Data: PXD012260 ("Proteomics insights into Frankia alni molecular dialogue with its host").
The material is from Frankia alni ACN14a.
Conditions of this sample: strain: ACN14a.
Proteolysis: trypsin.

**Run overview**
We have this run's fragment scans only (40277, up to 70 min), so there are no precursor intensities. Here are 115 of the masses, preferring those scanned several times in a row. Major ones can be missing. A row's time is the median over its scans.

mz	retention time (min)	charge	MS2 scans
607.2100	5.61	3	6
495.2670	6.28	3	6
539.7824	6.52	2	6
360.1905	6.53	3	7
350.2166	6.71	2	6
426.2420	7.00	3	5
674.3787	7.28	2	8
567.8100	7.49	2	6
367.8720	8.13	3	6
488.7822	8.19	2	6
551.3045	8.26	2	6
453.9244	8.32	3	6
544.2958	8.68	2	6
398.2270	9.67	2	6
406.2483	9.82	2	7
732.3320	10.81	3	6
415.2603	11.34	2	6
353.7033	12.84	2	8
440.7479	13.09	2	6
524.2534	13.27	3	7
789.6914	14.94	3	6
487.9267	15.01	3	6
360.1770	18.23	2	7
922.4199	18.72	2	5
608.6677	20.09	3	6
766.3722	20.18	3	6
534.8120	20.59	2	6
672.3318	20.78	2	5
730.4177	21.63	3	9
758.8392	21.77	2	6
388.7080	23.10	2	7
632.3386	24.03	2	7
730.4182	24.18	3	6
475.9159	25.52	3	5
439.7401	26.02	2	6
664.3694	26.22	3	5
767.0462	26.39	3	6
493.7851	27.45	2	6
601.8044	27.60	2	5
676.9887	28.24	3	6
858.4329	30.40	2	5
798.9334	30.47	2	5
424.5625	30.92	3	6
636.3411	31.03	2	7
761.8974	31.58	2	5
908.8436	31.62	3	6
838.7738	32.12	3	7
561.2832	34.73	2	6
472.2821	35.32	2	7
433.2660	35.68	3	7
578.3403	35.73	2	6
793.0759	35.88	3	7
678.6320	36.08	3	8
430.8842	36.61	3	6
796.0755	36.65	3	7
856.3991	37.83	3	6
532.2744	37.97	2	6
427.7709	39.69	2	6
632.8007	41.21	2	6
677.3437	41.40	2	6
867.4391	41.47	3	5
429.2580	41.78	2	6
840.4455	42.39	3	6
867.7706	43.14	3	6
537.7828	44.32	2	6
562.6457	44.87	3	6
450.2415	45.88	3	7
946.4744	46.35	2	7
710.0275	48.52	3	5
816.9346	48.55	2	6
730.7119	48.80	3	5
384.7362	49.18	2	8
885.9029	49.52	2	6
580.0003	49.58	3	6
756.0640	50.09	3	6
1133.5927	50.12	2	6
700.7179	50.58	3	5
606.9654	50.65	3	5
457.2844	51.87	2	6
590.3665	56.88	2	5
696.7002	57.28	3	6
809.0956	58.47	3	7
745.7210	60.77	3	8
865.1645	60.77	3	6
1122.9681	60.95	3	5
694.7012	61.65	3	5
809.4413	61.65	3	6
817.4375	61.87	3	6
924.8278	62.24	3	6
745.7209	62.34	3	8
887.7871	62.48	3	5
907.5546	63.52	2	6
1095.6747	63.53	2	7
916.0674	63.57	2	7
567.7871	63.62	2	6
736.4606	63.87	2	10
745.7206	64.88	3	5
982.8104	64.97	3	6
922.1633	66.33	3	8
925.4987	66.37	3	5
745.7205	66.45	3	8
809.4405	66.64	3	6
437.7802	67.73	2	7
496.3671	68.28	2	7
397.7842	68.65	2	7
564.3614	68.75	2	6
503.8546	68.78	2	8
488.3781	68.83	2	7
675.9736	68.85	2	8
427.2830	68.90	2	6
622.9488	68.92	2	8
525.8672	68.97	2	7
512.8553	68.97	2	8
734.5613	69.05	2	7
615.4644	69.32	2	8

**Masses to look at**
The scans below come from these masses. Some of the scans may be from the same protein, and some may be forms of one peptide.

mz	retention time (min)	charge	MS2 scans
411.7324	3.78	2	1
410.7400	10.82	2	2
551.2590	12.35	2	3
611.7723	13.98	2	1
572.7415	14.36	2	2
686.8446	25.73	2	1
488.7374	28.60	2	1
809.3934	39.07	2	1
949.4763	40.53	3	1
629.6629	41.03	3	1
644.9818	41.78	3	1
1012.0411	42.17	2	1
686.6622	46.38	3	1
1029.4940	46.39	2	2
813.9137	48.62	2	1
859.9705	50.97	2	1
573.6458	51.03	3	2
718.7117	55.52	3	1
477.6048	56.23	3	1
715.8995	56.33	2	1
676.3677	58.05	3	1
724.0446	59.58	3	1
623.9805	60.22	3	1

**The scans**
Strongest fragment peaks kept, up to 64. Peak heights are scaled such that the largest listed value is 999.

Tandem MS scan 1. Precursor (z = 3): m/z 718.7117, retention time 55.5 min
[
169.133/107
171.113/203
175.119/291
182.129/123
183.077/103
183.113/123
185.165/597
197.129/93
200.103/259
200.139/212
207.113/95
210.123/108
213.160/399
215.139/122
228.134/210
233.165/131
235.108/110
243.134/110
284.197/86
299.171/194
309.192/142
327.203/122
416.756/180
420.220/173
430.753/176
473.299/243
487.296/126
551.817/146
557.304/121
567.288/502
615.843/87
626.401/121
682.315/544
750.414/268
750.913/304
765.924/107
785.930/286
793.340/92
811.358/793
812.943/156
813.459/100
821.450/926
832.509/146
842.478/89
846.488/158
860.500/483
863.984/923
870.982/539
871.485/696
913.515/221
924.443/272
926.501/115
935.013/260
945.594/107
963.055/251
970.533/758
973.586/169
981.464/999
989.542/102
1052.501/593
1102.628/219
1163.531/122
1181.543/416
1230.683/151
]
Top candidate: KREVLSFIEAGLEDFSASR, 99%
Labelled peaks: 981.464 is y9; 811.358 is y7; 1052.501 is y10; 682.315 is y6; 567.288 is y5; 860.500 is b7; 1181.543 is y11; 175.119 is y1; 924.443 is y8; 1102.628 is b9; 430.753 is b7 2+; 420.220 is y4; 973.586 is b8; 1230.683 is b11; 832.509 is a7; 551.817 is b9 2+; 487.296 is b8 2+; 1163.531 is y11-H2O; 626.401 is b5; 945.594 is a8; 615.843 is b11 2+

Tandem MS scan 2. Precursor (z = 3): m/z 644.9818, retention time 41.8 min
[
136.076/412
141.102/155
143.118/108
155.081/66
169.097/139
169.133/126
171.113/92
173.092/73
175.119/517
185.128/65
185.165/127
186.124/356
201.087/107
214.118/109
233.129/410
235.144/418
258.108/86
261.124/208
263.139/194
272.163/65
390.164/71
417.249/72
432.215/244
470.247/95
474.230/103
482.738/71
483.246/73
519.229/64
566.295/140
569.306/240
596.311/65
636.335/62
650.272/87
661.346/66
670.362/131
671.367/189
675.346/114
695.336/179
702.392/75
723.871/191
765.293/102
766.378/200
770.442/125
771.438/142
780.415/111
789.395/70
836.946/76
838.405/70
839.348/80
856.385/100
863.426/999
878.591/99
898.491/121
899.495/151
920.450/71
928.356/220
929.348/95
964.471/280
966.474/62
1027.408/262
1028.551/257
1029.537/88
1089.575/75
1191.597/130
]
Top candidate: NVQGAEAEGITPAEYVER, 90%
Labelled peaks: 863.426 is y7; 175.119 is y1; 136.076 is imm. Y; 186.124 is a2; 964.471 is y8; 432.215 is y7 2+; 766.378 is y6; 695.336 is y5; 566.295 is y4; 214.118 is b2; 474.230 is y8-NH3 2+; 856.385 is b9; 258.108 is int(GAE); 839.348 is b9-NH3; 482.738 is y8 2+; 272.163 is int(GIT)

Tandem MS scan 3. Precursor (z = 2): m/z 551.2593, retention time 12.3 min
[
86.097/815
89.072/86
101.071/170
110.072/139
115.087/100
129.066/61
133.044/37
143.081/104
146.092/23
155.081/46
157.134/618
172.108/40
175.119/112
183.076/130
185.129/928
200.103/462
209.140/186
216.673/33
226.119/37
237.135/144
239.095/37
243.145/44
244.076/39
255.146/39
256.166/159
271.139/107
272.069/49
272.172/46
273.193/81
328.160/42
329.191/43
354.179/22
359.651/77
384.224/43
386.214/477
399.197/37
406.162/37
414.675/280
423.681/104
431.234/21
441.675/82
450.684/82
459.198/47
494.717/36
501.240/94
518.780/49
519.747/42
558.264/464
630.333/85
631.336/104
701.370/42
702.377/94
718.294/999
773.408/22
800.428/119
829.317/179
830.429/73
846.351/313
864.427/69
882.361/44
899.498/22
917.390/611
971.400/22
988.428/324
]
Top candidate: IAAQC[Carbamidomethyl]GDGGPR, 99%
Labelled peaks: 718.294 is y7; 185.129 is b2; 86.097 is imm. L/I; 157.134 is a2; 917.390 is y9; 386.214 is y4; 558.264 is y6; 200.103 is int(AQ); 988.428 is y10; 846.351 is y8; 414.675 is y8-H2O 2+; 101.071 is imm. Q; 256.166 is b3; 175.119 is y1; 271.139 is int(AAQ); 423.681 is y8 2+; 143.081 is int(AA); 115.087 is int(AA-CO); 501.240 is y5; 450.684 is y9-NH3 2+; 359.651 is y7 2+; 459.198 is y9 2+; 155.081 is int(GP); 272.172 is y2; 329.191 is y3; 384.224 is b4; 172.108 is int(AQ-CO); 255.146 is y2-NH3; 133.044 is imm. C(cam); 494.717 is y10 2+; 971.400 is y10-NH3

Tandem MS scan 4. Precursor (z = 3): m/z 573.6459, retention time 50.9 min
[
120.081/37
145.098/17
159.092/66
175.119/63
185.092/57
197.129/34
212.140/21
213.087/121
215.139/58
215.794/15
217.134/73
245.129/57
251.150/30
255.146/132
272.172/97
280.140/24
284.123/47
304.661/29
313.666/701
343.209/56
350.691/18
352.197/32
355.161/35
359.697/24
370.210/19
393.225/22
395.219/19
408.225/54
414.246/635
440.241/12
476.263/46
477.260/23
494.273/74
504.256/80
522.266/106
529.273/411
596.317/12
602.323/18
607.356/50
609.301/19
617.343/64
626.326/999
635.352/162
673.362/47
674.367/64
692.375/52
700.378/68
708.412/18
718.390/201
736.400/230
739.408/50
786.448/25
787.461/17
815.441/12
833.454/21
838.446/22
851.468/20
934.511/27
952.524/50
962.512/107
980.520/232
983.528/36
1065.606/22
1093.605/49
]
Top candidate: ELAAHLTPFLPDAAPR, 99%
Labelled peaks: 626.326 is y6; 313.666 is y6 2+; 414.246 is y4; 529.273 is y5; 980.520 is b9; 736.400 is b7; 718.390 is b7-H2O; 635.352 is b6; 255.146 is y2-NH3; 213.087 is int(PD); 962.512 is b9-H2O; 522.266 is b5; 272.172 is y2; 504.256 is b5-H2O; 494.273 is a5; 217.134 is int(PF-CO); 617.343 is b6-H2O; 175.119 is y1; 215.139 is a2; 245.129 is int(PF); 185.092 is int(PD-CO); 343.209 is y3; 408.225 is b8-H2O 2+; 952.524 is a9; 739.408 is y7; 607.356 is a6; 1093.605 is b10; 284.123 is int(PDA); 120.081 is imm. F; 983.528 is y9; 355.161 is int(PDAA); 352.197 is int(HLT); 251.150 is int(HL); 304.661 is y6-H2O 2+; 280.140 is int(AAH); 359.697 is b7-H2O 2+; 1065.606 is a10; 393.225 is int(LAAH); 833.454 is b8; 609.301 is y6-NH3; 370.210 is y7 2+; 815.441 is b8-H2O

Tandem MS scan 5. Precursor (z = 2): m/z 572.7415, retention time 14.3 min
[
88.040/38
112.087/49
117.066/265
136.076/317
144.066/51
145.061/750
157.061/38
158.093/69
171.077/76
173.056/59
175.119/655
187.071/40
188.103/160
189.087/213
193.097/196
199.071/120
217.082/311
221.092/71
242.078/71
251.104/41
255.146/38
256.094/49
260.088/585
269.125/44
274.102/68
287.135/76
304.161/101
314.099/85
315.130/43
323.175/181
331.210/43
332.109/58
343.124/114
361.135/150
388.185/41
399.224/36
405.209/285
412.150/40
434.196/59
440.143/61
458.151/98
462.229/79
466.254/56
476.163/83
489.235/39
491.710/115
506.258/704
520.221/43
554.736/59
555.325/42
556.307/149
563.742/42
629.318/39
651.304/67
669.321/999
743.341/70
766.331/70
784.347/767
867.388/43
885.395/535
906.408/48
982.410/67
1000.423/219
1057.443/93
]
Top candidate: SGDTDYTTER, 99%
Labelled peaks: 669.321 is y5; 784.347 is y6; 145.061 is b2; 506.258 is y4; 175.119 is y1; 260.088 is b3; 885.395 is y7; 136.076 is imm. Y; 217.082 is int(DT); 405.209 is y3; 117.066 is a2; 1000.423 is y8; 189.087 is int(DT-CO); 361.135 is b4; 199.071 is int(DT-H2O); 491.710 is y8-H2O 2+; 343.124 is b4-H2O; 304.161 is y2; 458.151 is b5-H2O; 1057.443 is y9; 314.099 is int(DTD-H2O); 476.163 is b5; 287.135 is y2-NH3; 242.078 is b3-H2O; 766.331 is y6-H2O; 158.093 is y1-NH3; 274.102 is int(GDT); 651.304 is y5-H2O; 982.410 is y8-H2O; 434.196 is y7-H2O 2+; 173.056 is int(GD); 332.109 is int(DTD); 112.087 is imm. R-NH3; 256.094 is int(GDT-H2O); 520.221 is y9-H2O 2+; 867.388 is y7-H2O; 563.742 is precursor-H2O 2+; 388.185 is y3-NH3; 489.235 is y4-NH3; 88.040 is imm. D

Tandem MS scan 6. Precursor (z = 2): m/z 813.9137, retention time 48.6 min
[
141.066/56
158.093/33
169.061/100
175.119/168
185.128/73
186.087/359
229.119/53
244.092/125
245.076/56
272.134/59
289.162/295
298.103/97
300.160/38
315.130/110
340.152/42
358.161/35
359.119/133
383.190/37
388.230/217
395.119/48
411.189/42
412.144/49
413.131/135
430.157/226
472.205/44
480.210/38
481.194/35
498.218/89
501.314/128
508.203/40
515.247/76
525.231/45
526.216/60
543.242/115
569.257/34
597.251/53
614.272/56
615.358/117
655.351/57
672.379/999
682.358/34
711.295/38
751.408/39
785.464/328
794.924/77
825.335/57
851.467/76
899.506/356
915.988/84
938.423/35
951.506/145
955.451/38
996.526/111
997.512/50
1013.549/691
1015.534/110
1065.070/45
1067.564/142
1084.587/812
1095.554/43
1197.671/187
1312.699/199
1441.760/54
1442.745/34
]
Top candidate: ANEDLANNIGNLVNR, 99%
Labelled peaks: 672.379 is y6; 1084.587 is y10; 1013.549 is y9; 186.087 is b2; 899.506 is y8; 785.464 is y7; 289.162 is y2; 430.157 is b4; 388.230 is y3; 1312.699 is y12; 1197.671 is y11; 175.119 is y1; 1067.564 is y10-NH3; 413.131 is b4-NH3; 359.119 is int(NED); 501.314 is y4; 244.092 is int(NE); 615.358 is y5; 543.242 is b5; 996.526 is y9-NH3; 315.130 is b3; 169.061 is b2-NH3; 298.103 is b3-NH3; 515.247 is a5; 185.128 is int(LA); 526.216 is b5-NH3; 272.134 is y2-NH3; 825.335 is b8-NH3; 655.351 is y6-NH3; 614.272 is b6; 245.076 is int(ED); 229.119 is int(DL); 597.251 is b6-NH3; 412.144 is b4-H2O; 525.231 is b5-H2O; 472.205 is int(NEDL); 340.152 is int(EDL-H2O); 711.295 is b7-NH3; 955.451 is b9; 938.423 is b9-NH3; 358.161 is int(EDL); 158.093 is a2

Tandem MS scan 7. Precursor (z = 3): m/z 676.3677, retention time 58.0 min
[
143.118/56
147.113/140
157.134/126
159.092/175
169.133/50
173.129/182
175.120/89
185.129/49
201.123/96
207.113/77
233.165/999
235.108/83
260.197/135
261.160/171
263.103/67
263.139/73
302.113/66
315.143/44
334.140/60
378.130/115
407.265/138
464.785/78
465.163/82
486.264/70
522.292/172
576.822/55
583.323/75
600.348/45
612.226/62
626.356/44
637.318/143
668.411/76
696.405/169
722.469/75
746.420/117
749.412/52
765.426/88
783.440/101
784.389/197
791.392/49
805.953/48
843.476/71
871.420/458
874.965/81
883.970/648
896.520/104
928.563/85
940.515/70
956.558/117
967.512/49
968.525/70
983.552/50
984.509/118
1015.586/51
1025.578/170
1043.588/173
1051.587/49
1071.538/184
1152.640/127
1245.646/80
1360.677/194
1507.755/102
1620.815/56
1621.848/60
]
Top candidate: FISLREPLSLSFDDFIK, 99%
Labelled peaks: 233.165 is a2; 883.970 is y15 2+; 871.420 is y7; 784.389 is y6; 1071.538 is y9; 173.129 is int(IS-CO); 1043.588 is b9; 522.292 is y4; 261.160 is b2; 1025.578 is b9-H2O; 637.318 is y5; 147.113 is y1; 407.265 is y3; 260.197 is y2; 984.509 is y8; 956.558 is b8; 746.420 is b6; 378.130 is int(FDD); 201.123 is int(IS); 928.563 is a8; 235.108 is int(SF); 465.163 is int(SFDD); 874.965 is y15-H2O 2+; 207.113 is int(SF-CO); 843.476 is b7; 486.264 is int(SLRE); 940.515 is y16 2+; 263.103 is int(FD); 1620.815 is b14; 600.348 is b5-NH3

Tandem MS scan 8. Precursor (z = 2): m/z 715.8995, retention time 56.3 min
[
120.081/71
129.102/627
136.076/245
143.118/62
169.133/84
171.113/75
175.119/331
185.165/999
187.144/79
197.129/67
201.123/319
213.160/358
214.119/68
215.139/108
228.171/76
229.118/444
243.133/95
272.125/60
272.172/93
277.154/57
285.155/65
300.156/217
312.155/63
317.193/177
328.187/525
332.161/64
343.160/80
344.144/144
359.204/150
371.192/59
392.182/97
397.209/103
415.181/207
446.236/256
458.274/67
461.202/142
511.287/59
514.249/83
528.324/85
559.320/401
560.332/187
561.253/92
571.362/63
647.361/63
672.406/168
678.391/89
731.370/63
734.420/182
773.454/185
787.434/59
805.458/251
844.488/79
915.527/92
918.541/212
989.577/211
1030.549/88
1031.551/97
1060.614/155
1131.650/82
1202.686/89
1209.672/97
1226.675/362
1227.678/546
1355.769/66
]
Top candidate: VEAAAALAYLVSPR, 90%
Labelled peaks: 229.118 is b2; 175.119 is y1; 201.123 is a2; 805.458 is y7; 136.076 is imm. Y; 300.156 is b3; 918.541 is y8; 989.577 is y9; 734.420 is y6; 1060.614 is y10; 359.204 is y3; 272.172 is y2; 1202.686 is y12; 1131.650 is y11; 343.160 is int(EAAA); 214.119 is int(AAA); 458.274 is y4; 285.155 is int(AAAA); 571.362 is y5; 272.125 is int(EAA); 371.192 is b4
Likely interfering peptide: VIDLYSVKPVDAATLLEAAR [z=3] - 213.160 is b2; 317.193 is y3; 328.187 is b3; 446.236 is y4; 559.320 is y5; 672.406 is y6; 773.454 is y7; 844.488 is y8; 915.527 is y9; 1030.549 is y10; 1226.675 is y12

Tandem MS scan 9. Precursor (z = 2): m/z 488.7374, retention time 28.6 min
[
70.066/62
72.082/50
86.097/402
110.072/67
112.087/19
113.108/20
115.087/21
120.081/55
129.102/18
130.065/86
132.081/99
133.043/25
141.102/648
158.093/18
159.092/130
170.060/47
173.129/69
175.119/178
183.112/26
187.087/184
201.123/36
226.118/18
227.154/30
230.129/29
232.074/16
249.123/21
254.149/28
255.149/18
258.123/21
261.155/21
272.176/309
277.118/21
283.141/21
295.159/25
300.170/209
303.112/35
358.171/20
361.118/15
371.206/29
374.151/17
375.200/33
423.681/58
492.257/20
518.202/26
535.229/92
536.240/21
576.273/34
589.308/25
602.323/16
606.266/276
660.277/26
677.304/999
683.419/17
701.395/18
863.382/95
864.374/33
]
Top candidate: LWAAC[Carbamidomethyl]AER, 99%
Labelled peaks: 677.304 is y6; 86.097 is imm. L/I; 272.176 is a2; 606.266 is y5; 300.170 is b2; 175.119 is y1; 159.092 is imm. W; 863.382 is y7; 535.229 is y4; 423.681 is y7-NH3 2+; 303.112 is int(AAC[Carbamidomethyl]); 375.200 is y3; 371.206 is b3; 230.129 is int(WA-CO); 518.202 is y4-NH3; 660.277 is y6-NH3; 133.043 is imm. C(cam); 258.123 is int(WA); 358.171 is y3-NH3; 112.087 is imm. R-NH3; 158.093 is y1-NH3; 374.151 is int(AAC[Carbamidomethyl]A); 232.074 is int(AC[Carbamidomethyl]); 361.118 is int(C[Carbamidomethyl]AE)

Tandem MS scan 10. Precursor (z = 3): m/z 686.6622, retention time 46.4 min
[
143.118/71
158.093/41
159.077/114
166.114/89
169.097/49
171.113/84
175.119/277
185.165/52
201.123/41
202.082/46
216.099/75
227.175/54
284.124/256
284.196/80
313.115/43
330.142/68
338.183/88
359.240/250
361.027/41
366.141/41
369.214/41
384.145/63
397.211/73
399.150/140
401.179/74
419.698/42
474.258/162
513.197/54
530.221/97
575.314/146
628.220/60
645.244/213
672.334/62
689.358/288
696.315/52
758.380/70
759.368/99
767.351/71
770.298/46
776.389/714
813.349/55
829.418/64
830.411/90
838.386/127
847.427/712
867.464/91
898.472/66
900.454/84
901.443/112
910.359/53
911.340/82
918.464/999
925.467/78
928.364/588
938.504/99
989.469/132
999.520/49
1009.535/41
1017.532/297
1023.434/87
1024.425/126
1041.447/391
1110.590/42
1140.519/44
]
Top candidate: SAGNAEDPADIVAASNTDALR, 99%
Labelled peaks: 918.464 is y9; 776.389 is y7; 847.427 is y8; 928.364 is b10; 1041.447 is b11; 1017.532 is y10; 689.358 is y6; 175.119 is y1; 284.124 is int(DPA); 359.240 is y3; 645.244 is b7; 575.314 is y5; 399.150 is int(DPAD); 1024.425 is b11-NH3; 159.077 is b2; 901.443 is y9-NH3; 759.368 is y7-NH3; 530.221 is b6; 1023.434 is b11-H2O; 171.113 is int(VA); 900.454 is y9-H2O; 911.340 is b10-NH3; 284.196 is int(IVA); 216.099 is b3; 401.179 is b5; 397.211 is int(PADI); 143.118 is int(VA-CO); 758.380 is y7-H2O; 330.142 is b4; 672.334 is y6-NH3; 628.220 is b7-NH3; 513.197 is b6-NH3; 910.359 is b10-H2O; 999.520 is y10-H2O; 169.097 is int(PA); 202.082 is int(SN); 1140.519 is b12; 313.115 is b4-NH3; 158.093 is y1-NH3

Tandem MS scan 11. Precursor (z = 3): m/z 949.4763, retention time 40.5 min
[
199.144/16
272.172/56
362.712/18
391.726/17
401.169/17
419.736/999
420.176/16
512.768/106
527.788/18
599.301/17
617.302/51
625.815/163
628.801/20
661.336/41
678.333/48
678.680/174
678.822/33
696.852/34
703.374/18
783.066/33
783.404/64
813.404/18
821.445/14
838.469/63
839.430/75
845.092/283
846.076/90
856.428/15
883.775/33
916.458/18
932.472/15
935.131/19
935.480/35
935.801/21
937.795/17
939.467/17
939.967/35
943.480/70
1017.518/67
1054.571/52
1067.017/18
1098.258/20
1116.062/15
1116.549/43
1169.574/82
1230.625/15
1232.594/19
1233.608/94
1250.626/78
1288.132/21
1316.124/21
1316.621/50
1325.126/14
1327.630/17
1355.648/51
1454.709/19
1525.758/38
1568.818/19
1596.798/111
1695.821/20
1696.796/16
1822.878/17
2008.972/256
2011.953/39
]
Top candidate: VVDGEVVDRAEWVAAPEADGGPAGARPR, 90%
Labelled peaks: 419.736 is y9 2+; 845.092 is y25 3+; 2008.972 is b19; 625.815 is y13 2+; 1596.798 is b15; 512.768 is y11 2+; 1233.608 is y13-NH3; 1169.574 is b11; 1250.626 is y13; 839.430 is y17 2+; 943.480 is precursor-H2O 3+; 1017.518 is y20 2+; 838.469 is y9; 272.172 is y2; 1355.648 is b12; 617.302 is y13-NH3 2+; 1316.621 is y26-NH3 2+ isotope; 678.333 is b12 2+; 661.336 is y14 2+; 1525.758 is b14; 939.967 is y19 2+ isotope; 935.480 is y10-H2O; 696.852 is y15 2+; 1316.124 is y26-NH3 2+; 1288.132 is b26 2+; 1454.709 is b13; 1232.594 is y13-H2O; 362.712 is y7 2+; 813.404 is b8; 916.458 is y27 3+; 599.301 is b6; 1822.878 is b17; 401.169 is int(VDGE); 939.467 is y19 2+; 1327.630 is b27-H2O 2+; 199.144 is b2; 1116.062 is y22-NH3 2+; 821.445 is y9-NH3

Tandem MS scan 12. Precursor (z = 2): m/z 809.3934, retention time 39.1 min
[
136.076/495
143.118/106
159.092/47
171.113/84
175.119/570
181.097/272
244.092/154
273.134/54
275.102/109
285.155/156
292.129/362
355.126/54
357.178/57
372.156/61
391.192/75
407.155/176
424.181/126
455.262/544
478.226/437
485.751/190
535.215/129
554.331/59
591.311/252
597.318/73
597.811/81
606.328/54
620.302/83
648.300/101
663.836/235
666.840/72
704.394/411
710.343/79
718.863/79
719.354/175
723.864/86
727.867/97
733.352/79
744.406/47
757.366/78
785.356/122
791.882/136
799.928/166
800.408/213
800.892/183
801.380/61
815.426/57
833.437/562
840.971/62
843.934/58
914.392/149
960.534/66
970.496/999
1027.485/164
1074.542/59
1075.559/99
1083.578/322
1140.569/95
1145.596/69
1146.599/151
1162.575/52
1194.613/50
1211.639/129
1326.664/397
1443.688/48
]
Top candidate: YQDQLHELISTDR, 99%
Labelled peaks: 970.496 is y8; 175.119 is y1; 833.437 is y7; 136.076 is imm. Y; 478.226 is y4; 704.394 is y6; 1326.664 is y11; 292.129 is b2; 1083.578 is y9; 591.311 is y5; 663.836 is y11 2+; 485.751 is y8 2+; 407.155 is b3; 719.354 is y12-NH3 2+; 1027.485 is b8; 244.092 is int(QD); 914.392 is b7; 535.215 is b4; 1211.639 is y10; 785.356 is b6; 275.102 is b2-NH3; 648.300 is b5; 727.867 is y12 2+; 1140.569 is b9; 620.302 is a5; 597.811 is y10-NH3 2+; 718.863 is y12-H2O 2+; 757.366 is a6; 391.192 is y3; 597.318 is y10-H2O 2+; 357.178 is int(DQL); 815.426 is y7-H2O; 606.328 is y10 2+; 1194.613 is y10-NH3; 1443.688 is b12

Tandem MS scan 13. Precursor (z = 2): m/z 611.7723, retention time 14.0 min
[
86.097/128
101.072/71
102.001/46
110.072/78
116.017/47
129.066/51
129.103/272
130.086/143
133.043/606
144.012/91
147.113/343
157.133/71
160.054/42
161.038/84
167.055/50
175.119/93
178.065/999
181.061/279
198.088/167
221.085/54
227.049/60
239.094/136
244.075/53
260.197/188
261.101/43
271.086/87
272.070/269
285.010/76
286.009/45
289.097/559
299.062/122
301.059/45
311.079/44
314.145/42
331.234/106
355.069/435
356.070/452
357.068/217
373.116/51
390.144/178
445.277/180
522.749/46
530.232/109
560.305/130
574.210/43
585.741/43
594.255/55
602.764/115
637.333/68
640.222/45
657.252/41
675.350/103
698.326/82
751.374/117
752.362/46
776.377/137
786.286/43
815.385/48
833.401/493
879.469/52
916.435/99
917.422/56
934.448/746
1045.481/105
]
Top candidate: C[Carbamidomethyl]QTGTDDNALK, 99%
Labelled peaks: 934.448 is y9; 133.043 is a1; 289.097 is b2; 833.401 is y8; 147.113 is y1; 129.103 is y1-H2O; 272.070 is b2-NH3; 260.197 is y2; 445.277 is y4; 390.144 is b3; 130.086 is y1-NH3; 776.377 is y7; 560.305 is y5; 86.097 is imm. L/I; 602.764 is precursor-H2O 2+; 331.234 is y3; 1045.481 is y10-NH3; 916.435 is y9-H2O; 271.086 is b2-H2O; 101.072 is imm. Q; 917.422 is y9-NH3; 373.116 is b3-NH3; 815.385 is y8-H2O; 522.749 is y10-H2O 2+; 261.101 is a2

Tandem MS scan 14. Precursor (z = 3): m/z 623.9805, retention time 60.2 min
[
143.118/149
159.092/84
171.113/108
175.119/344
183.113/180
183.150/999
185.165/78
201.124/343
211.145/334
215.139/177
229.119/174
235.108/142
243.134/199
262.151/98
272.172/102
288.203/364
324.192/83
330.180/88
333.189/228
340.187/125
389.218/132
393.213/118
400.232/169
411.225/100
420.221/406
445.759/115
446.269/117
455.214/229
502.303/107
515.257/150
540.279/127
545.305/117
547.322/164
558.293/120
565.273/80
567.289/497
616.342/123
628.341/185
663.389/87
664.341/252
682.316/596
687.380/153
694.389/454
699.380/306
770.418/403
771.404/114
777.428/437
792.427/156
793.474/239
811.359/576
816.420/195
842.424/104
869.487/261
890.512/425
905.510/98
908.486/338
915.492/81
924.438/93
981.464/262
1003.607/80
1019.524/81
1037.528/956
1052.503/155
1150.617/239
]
Against scan 1, this peptide measures about 284.19 Da lighter. Recurring here: scan 1's y1, y4, y5, y6, y7, y8, y9 and y10.
Top candidate: EVLSFIEAGLEDFSASR, 99%
Labelled peaks: 682.316 is y6; 811.359 is y7; 567.289 is y5; 420.221 is y4; 175.119 is y1; 201.124 is a2; 981.464 is y9; 333.189 is y3; 229.119 is b2; 1052.503 is y10; 558.293 is b5-H2O; 411.225 is b4-H2O; 262.151 is y2; 924.438 is y8; 324.192 is b3-H2O
Likely interfering peptide: ISGDADLVALVEAAAADLR [z=3] - 288.203 is y2; 545.305 is y5; 616.342 is y6; 687.380 is y7; 816.420 is y8; 842.424 is b9; 915.492 is y9

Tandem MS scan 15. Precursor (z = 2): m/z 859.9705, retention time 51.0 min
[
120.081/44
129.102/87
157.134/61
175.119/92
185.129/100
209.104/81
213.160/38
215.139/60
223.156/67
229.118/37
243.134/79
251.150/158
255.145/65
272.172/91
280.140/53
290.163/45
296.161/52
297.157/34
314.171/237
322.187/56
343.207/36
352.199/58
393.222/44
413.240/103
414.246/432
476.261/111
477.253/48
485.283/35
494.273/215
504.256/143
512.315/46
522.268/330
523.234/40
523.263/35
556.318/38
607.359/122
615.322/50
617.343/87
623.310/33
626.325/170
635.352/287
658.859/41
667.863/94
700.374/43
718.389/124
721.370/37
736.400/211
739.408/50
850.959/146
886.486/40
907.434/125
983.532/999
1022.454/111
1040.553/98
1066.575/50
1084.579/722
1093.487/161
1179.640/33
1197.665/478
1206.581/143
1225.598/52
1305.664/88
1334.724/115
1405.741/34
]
The same neutral mass as scan 4, at another charge and at about the same time. Recurring here: scan 4's b7, y1, y2, y3, y4, y6, y7 and y9.
Top candidate: ELAAHLTPFLPDAAPR, 90%
Labelled peaks: 983.532 is y9; 1084.579 is y10; 1197.665 is y11; 414.246 is y4; 522.268 is b5; 635.352 is b6; 314.171 is b3; 494.273 is a5; 736.400 is b7; 626.325 is y6; 251.150 is int(HL); 850.959 is precursor-H2O 2+; 504.256 is b5-H2O; 718.389 is b7-H2O; 607.359 is a6; 1334.724 is y12; 185.129 is int(LA); 667.863 is y12 2+; 175.119 is y1; 272.172 is y2; 617.343 is b6-H2O; 209.104 is int(AH); 243.134 is b2; 223.156 is int(HL-CO); 255.145 is y2-NH3; 157.134 is int(LA-CO); 215.139 is a2; 352.199 is int(HLT); 322.187 is int(AHL); 280.140 is int(AAH); 296.161 is b3-H2O; 1066.575 is y10-H2O; 739.408 is y7; 120.081 is imm. F; 393.222 is int(LAAH); 658.859 is y12-H2O 2+; 886.486 is y8; 343.207 is y3

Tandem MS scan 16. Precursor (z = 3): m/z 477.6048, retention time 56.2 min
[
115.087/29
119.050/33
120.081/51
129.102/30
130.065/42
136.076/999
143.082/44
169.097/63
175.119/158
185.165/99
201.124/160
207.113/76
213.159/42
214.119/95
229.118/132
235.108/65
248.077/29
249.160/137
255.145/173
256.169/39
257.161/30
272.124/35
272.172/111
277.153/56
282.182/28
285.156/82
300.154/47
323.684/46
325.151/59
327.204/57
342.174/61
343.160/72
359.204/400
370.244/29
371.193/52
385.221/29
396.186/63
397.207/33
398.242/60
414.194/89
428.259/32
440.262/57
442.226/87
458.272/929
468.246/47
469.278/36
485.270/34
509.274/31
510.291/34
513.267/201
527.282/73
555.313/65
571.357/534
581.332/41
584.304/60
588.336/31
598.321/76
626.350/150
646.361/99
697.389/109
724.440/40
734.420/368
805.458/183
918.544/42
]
Same neutral mass as scan 8, at another charge and at about the same time. The peaks in common include that scan's y1, y2, y3, y4, y5, y6, y7 and y8.
Top candidate: VEAAAALAYLVSPR, 99%
Labelled peaks: 136.076 is imm. Y; 458.272 is y4; 571.357 is y5; 359.204 is y3; 734.420 is y6; 513.267 is b6; 805.458 is y7; 255.145 is y2-NH3; 201.124 is a2; 175.119 is y1; 626.350 is b7; 249.160 is int(YL-CO); 229.118 is b2; 272.172 is y2; 697.389 is b8; 185.165 is int(LV-CO); 214.119 is int(AAA); 442.226 is b5; 285.156 is int(AAAA); 207.113 is int(AY-CO); 343.160 is int(EAAA); 235.108 is int(AY); 342.174 is y3-NH3; 327.204 is int(AAAL); 440.262 is y4-H2O; 277.153 is int(YL); 371.193 is b4; 300.154 is b3; 143.082 is int(AA); 918.544 is y8; 213.159 is int(LV); 272.124 is int(EAA); 485.270 is a6; 115.087 is int(AA-CO)

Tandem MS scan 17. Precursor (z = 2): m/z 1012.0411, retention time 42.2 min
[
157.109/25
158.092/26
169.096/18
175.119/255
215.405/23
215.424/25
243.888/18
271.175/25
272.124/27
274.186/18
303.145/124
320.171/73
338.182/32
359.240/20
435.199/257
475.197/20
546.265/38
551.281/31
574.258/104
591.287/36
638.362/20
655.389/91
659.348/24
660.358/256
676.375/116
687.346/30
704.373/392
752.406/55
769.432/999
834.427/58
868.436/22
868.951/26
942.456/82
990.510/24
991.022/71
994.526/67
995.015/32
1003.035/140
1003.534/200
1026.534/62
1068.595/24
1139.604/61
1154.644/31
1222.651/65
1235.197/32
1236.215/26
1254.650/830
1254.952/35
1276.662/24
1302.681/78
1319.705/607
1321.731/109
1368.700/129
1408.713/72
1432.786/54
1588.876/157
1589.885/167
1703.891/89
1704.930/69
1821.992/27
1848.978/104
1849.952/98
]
Top candidate: YRDGVIPPVAADNPGAAALR, 99%
Labelled peaks: 769.432 is y8; 1254.650 is b12; 1319.705 is y14; 704.373 is b6; 435.199 is b3; 660.358 is y14 2+; 175.119 is y1; 1003.534 is precursor-NH3 2+; 1589.885 is y17 isotope; 1588.876 is y17; 1003.035 is precursor-H2O 2+; 1368.700 is b13; 303.145 is b2-NH3; 676.375 is a6; 574.258 is b5-NH3; 1848.978 is b19; 655.389 is y7; 1703.891 is y18; 1302.681 is y14-NH3; 320.171 is b2; 1222.651 is y13; 1026.534 is y11; 1139.604 is b11; 752.406 is y8-NH3; 1432.786 is y15; 591.287 is b5; 551.281 is int(PPVAAD); 687.346 is b6-NH3; 272.124 is int(DGV); 158.092 is y1-NH3; 157.109 is y1-H2O; 271.175 is y2-NH3; 1068.595 is b10; 868.436 is b18 2+; 475.197 is b4-NH3; 638.362 is y7-NH3; 359.240 is y3

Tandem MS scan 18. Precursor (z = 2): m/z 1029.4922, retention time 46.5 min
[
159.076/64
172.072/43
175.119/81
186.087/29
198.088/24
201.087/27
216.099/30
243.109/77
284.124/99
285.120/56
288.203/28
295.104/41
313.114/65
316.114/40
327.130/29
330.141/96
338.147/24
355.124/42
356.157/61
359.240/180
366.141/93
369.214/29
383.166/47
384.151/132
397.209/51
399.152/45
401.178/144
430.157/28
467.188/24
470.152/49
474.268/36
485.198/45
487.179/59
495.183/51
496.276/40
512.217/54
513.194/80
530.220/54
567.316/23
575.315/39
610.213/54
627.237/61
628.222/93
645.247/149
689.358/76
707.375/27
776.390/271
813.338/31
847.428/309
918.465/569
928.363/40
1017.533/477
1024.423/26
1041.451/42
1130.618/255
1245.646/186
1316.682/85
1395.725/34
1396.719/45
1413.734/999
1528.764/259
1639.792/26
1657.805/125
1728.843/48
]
Same neutral mass as scan 10, in a different charge state and at about the same time. The peaks in common include scan 10's y1, y3, y5, y6, y7, y8, y9 and y10.
Top candidate: SAGNAEDPADIVAASNTDALR, 99%
Labelled peaks: 1413.734 is y14; 918.465 is y9; 1017.533 is y10; 847.428 is y8; 776.390 is y7; 1528.764 is y15; 1130.618 is y11; 1245.646 is y12; 359.240 is y3; 645.247 is b7; 401.178 is b5; 384.151 is b5-NH3; 1657.805 is y16; 284.124 is int(DPA); 330.141 is b4; 628.222 is b7-NH3; 1316.682 is y13; 175.119 is y1; 513.194 is b6-NH3; 243.109 is int(AGN); 689.358 is y6; 313.114 is b4-NH3; 159.076 is b2; 627.237 is b7-H2O; 530.220 is b6; 397.209 is int(PADI); 1728.843 is y17; 383.166 is b5-H2O; 1396.719 is y14-NH3; 399.152 is int(DPAD); 172.072 is int(GN); 1041.451 is b11; 316.114 is int(AED); 928.363 is b10; 496.276 is int(PADIV); 575.315 is y5; 474.268 is y4; 1395.725 is y14-H2O; 813.338 is b9; 216.099 is b3; 186.087 is int(NA); 430.157 is int(NAED); 288.203 is y2; 707.375 is y14 2+; 201.087 is int(AE); 1024.423 is b11-NH3; 1639.792 is y16-H2O; 198.088 is b3-H2O; 567.316 is int(PADIVA)

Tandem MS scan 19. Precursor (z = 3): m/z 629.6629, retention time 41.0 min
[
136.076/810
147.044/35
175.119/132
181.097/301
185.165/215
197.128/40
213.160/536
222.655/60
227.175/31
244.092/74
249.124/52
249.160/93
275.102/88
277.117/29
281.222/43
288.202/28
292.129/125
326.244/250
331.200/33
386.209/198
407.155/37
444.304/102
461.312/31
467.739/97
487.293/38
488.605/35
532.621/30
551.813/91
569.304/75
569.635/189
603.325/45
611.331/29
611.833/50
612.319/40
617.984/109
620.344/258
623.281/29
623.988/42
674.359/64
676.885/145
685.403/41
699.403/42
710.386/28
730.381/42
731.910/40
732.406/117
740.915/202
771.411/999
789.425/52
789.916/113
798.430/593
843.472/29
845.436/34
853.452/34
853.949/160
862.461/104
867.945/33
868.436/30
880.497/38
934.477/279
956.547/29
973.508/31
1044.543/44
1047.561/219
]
Against scan 12, this peptide measures about 269.19 Da heavier. Shared peaks include scan 12's b2, b3 and y1. Shifted by that mass, divided by the ion's charge: that scan's y8 2+ to 620.344 (y10 2+ here), y10 2+ to 740.915 (y12 2+ here), y11 2+ to 798.430 (y13 2+ here), y12 2+ to 862.461 (y14 2+ here).
Top candidate: YQDQLHELISTDRLR, 99%
Labelled peaks: 136.076 is imm. Y; 798.430 is y13 2+; 620.344 is y10 2+; 740.915 is y12 2+; 853.949 is y14-NH3 2+; 676.885 is y11 2+; 175.119 is y1; 292.129 is b2; 732.406 is y12-NH3 2+; 789.916 is y13-NH3 2+; 862.461 is y14 2+; 444.304 is y3; 551.813 is y9 2+; 275.102 is b2-NH3; 244.092 is int(QD); 222.655 is y3 2+; 789.425 is y13-H2O 2+; 611.833 is y10-NH3 2+; 730.381 is y6-NH3; 623.988 is precursor-NH3 3+; 731.910 is y12-H2O 2+; 487.293 is y8 2+; 407.155 is b3; 853.452 is y14-H2O 2+; 227.175 is int(LI); 532.621 is y13 3+; 843.472 is y7-NH3; 956.547 is y8-NH3; 288.202 is y2

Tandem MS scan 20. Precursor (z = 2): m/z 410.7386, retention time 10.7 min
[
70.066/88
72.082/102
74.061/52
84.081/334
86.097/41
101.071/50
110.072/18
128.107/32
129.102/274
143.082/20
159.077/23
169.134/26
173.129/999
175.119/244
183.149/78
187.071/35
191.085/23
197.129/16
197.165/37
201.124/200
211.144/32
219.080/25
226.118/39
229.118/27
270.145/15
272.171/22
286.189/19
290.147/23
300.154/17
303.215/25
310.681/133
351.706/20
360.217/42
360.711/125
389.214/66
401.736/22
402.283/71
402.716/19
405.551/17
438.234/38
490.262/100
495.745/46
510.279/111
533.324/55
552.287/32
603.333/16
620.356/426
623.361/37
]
Top candidate: TVSMVKR, 99%
Labelled peaks: 173.129 is a2; 620.356 is y5; 84.081 is imm. K-NH3; 175.119 is y1; 201.124 is b2; 310.681 is y5 2+; 72.082 is imm. V; 402.283 is y3; 533.324 is y4; 74.061 is a1; 360.217 is y6 2+; 303.215 is y2; 219.080 is int(SM); 191.085 is int(SM-CO); 401.736 is precursor-H2O 2+; 351.706 is y6-NH3 2+; 286.189 is y2-NH3; 603.333 is y5-NH3; 270.145 is b3-H2O

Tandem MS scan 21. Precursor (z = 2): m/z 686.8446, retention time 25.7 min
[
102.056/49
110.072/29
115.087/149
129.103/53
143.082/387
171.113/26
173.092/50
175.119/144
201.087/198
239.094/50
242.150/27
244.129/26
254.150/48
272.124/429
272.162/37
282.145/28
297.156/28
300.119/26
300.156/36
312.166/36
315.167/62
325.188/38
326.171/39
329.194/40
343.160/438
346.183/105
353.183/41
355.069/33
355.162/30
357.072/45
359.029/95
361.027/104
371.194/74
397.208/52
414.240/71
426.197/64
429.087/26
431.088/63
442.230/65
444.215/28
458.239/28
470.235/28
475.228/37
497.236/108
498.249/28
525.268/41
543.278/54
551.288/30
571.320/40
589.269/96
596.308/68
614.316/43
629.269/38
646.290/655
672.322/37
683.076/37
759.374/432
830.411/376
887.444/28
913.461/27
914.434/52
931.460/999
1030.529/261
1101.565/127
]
Top candidate: AAEAVTAIGNEGNR, 99%
Labelled peaks: 931.460 is y9; 646.290 is y6; 343.160 is b4; 759.374 is y7; 272.124 is b3; 143.082 is b2; 830.411 is y8; 1030.529 is y10; 201.087 is int(AE); 115.087 is a2; 175.119 is y1; 1101.565 is y11; 346.183 is y3; 589.269 is y5; 371.194 is int(AEAV); 596.308 is b7-H2O; 442.230 is b5; 315.167 is a4; 543.278 is b6; 914.434 is y9-NH3; 173.092 is int(TA); 102.056 is imm. E; 254.150 is int(AVT-H2O); 614.316 is b7; 525.268 is b6-H2O; 629.269 is y6-NH3; 475.228 is y4; 272.162 is int(AVT); 300.156 is int(EAV); 551.288 is y11 2+; 282.145 is int(EAV-H2O); 242.150 is int(AIG); 244.129 is a3; 171.113 is int(AV)

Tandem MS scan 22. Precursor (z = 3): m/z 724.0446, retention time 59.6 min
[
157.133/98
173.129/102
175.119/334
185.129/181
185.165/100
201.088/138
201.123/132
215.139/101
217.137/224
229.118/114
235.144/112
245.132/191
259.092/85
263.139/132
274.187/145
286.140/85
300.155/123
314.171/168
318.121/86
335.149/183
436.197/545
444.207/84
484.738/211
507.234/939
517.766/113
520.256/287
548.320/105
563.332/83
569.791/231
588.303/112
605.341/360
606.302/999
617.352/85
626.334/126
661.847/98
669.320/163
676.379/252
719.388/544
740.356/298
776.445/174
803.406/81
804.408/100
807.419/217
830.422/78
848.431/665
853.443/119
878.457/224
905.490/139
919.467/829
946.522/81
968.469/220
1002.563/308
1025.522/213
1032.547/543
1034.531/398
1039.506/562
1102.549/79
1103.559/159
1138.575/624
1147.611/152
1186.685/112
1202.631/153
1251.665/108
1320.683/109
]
Top candidate: KEDAGPAALDAVLAELVATC[Carbamidomethyl]R, 99%
Labelled peaks: 606.302 is y5; 507.234 is y4; 919.467 is y8; 848.431 is y7; 1138.575 is b12; 1039.506 is b11; 436.197 is y3; 719.388 is y6; 1032.547 is y9; 175.119 is y1; 740.356 is b8; 520.256 is b11 2+; 569.791 is b12 2+; 968.469 is b10; 484.738 is b10 2+; 335.149 is y2; 185.129 is int(AL); 314.171 is int(LAE); 669.320 is b7; 201.088 is int(AE); 201.123 is int(LD-CO); 626.334 is b13 2+; 300.155 is int(ALD); 853.443 is b9; 229.118 is int(LD); 1251.665 is b13; 157.133 is int(AL-CO); 661.847 is b14 2+; 318.121 is y2-NH3; 286.140 is int(DAV); 444.207 is b4; 830.422 is y7-H2O

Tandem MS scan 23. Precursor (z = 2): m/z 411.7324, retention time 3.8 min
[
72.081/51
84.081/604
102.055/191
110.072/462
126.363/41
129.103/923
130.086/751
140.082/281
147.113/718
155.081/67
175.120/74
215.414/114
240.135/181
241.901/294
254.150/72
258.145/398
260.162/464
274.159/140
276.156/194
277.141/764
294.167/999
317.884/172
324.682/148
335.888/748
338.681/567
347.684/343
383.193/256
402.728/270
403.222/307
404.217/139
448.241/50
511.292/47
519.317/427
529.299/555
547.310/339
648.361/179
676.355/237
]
Top candidate: HRPGVEK, 98%
Labelled peaks: 294.167 is b2; 129.103 is y1-H2O; 277.141 is b2-NH3; 130.086 is y1-NH3; 147.113 is y1; 84.081 is imm. K-NH3; 338.681 is b6 2+; 529.299 is y5; 110.072 is imm. H; 519.317 is a5; 258.145 is y2-H2O; 547.310 is b5; 403.222 is precursor-NH3 2+; 402.728 is precursor-H2O 2+; 383.193 is int(PGVE); 676.355 is b6; 276.156 is y2; 102.055 is imm. E; 648.361 is a6; 274.159 is b5 2+; 254.150 is int(PGV); 155.081 is int(PG); 72.081 is imm. V; 448.241 is b4; 511.292 is y5-H2O

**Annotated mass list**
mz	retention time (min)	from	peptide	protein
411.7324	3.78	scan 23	HRPGVEK	metG
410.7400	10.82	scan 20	TVSMVKR	metG
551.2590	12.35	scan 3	IAAQC[Carbamidomethyl]GDGGPR	metG
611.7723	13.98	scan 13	C[Carbamidomethyl]QTGTDDNALK	metG
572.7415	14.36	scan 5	SGDTDYTTER	metG
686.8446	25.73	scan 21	AAEAVTAIGNEGNR	metG
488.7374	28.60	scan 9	LWAAC[Carbamidomethyl]AER	metG
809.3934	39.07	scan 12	YQDQLHELISTDR	metG
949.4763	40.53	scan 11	VVDGEVVDRAEWVAAPEADGGPAGARPR	DUF1232 domain-containing protein (Q0RDC8)
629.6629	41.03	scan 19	YQDQLHELISTDRLR	metG
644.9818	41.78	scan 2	NVQGAEAEGITPAEYVER	metG
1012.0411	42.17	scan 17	YRDGVIPPVAADNPGAAALR	metG
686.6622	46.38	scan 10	SAGNAEDPADIVAASNTDALR	metG
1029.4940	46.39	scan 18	SAGNAEDPADIVAASNTDALR	metG
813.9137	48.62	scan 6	ANEDLANNIGNLVNR	metG
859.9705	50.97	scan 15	ELAAHLTPFLPDAAPR	metG
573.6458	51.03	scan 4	ELAAHLTPFLPDAAPR	metG
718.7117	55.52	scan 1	KREVLSFIEAGLEDFSASR	metG
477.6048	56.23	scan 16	VEAAAALAYLVSPR	DUF1232 domain-containing protein (Q0RDC8)
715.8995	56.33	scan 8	VEAAAALAYLVSPR	DUF1232 domain-containing protein (Q0RDC8)
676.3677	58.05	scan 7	FISLREPLSLSFDDFIK	metG
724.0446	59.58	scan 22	KEDAGPAALDAVLAELVATC[Carbamidomethyl]R	metG
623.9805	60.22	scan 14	EVLSFIEAGLEDFSASR	metG

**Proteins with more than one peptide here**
- Scans 1, 2, 3, 4, 5, 6, 7, 9, 10, 12, 13, 14, 15, 17, 18, 19, 20, 21, 22 and 23: 18 peptides of methionine--tRNA ligase (metG, Q0RS10). These scans cover residues 44-72, 77-93, 100-114, 166-180, 187-205, 305-325, 335-344, 349-390, 412-425 and 441-488 of its 503 residues.
- Scans 8, 11 and 16: 2 peptides of DUF1232 domain-containing protein (FRAAL5916, Q0RDC8). These scans cover residues 42-55 and 157-184 of its 196 residues.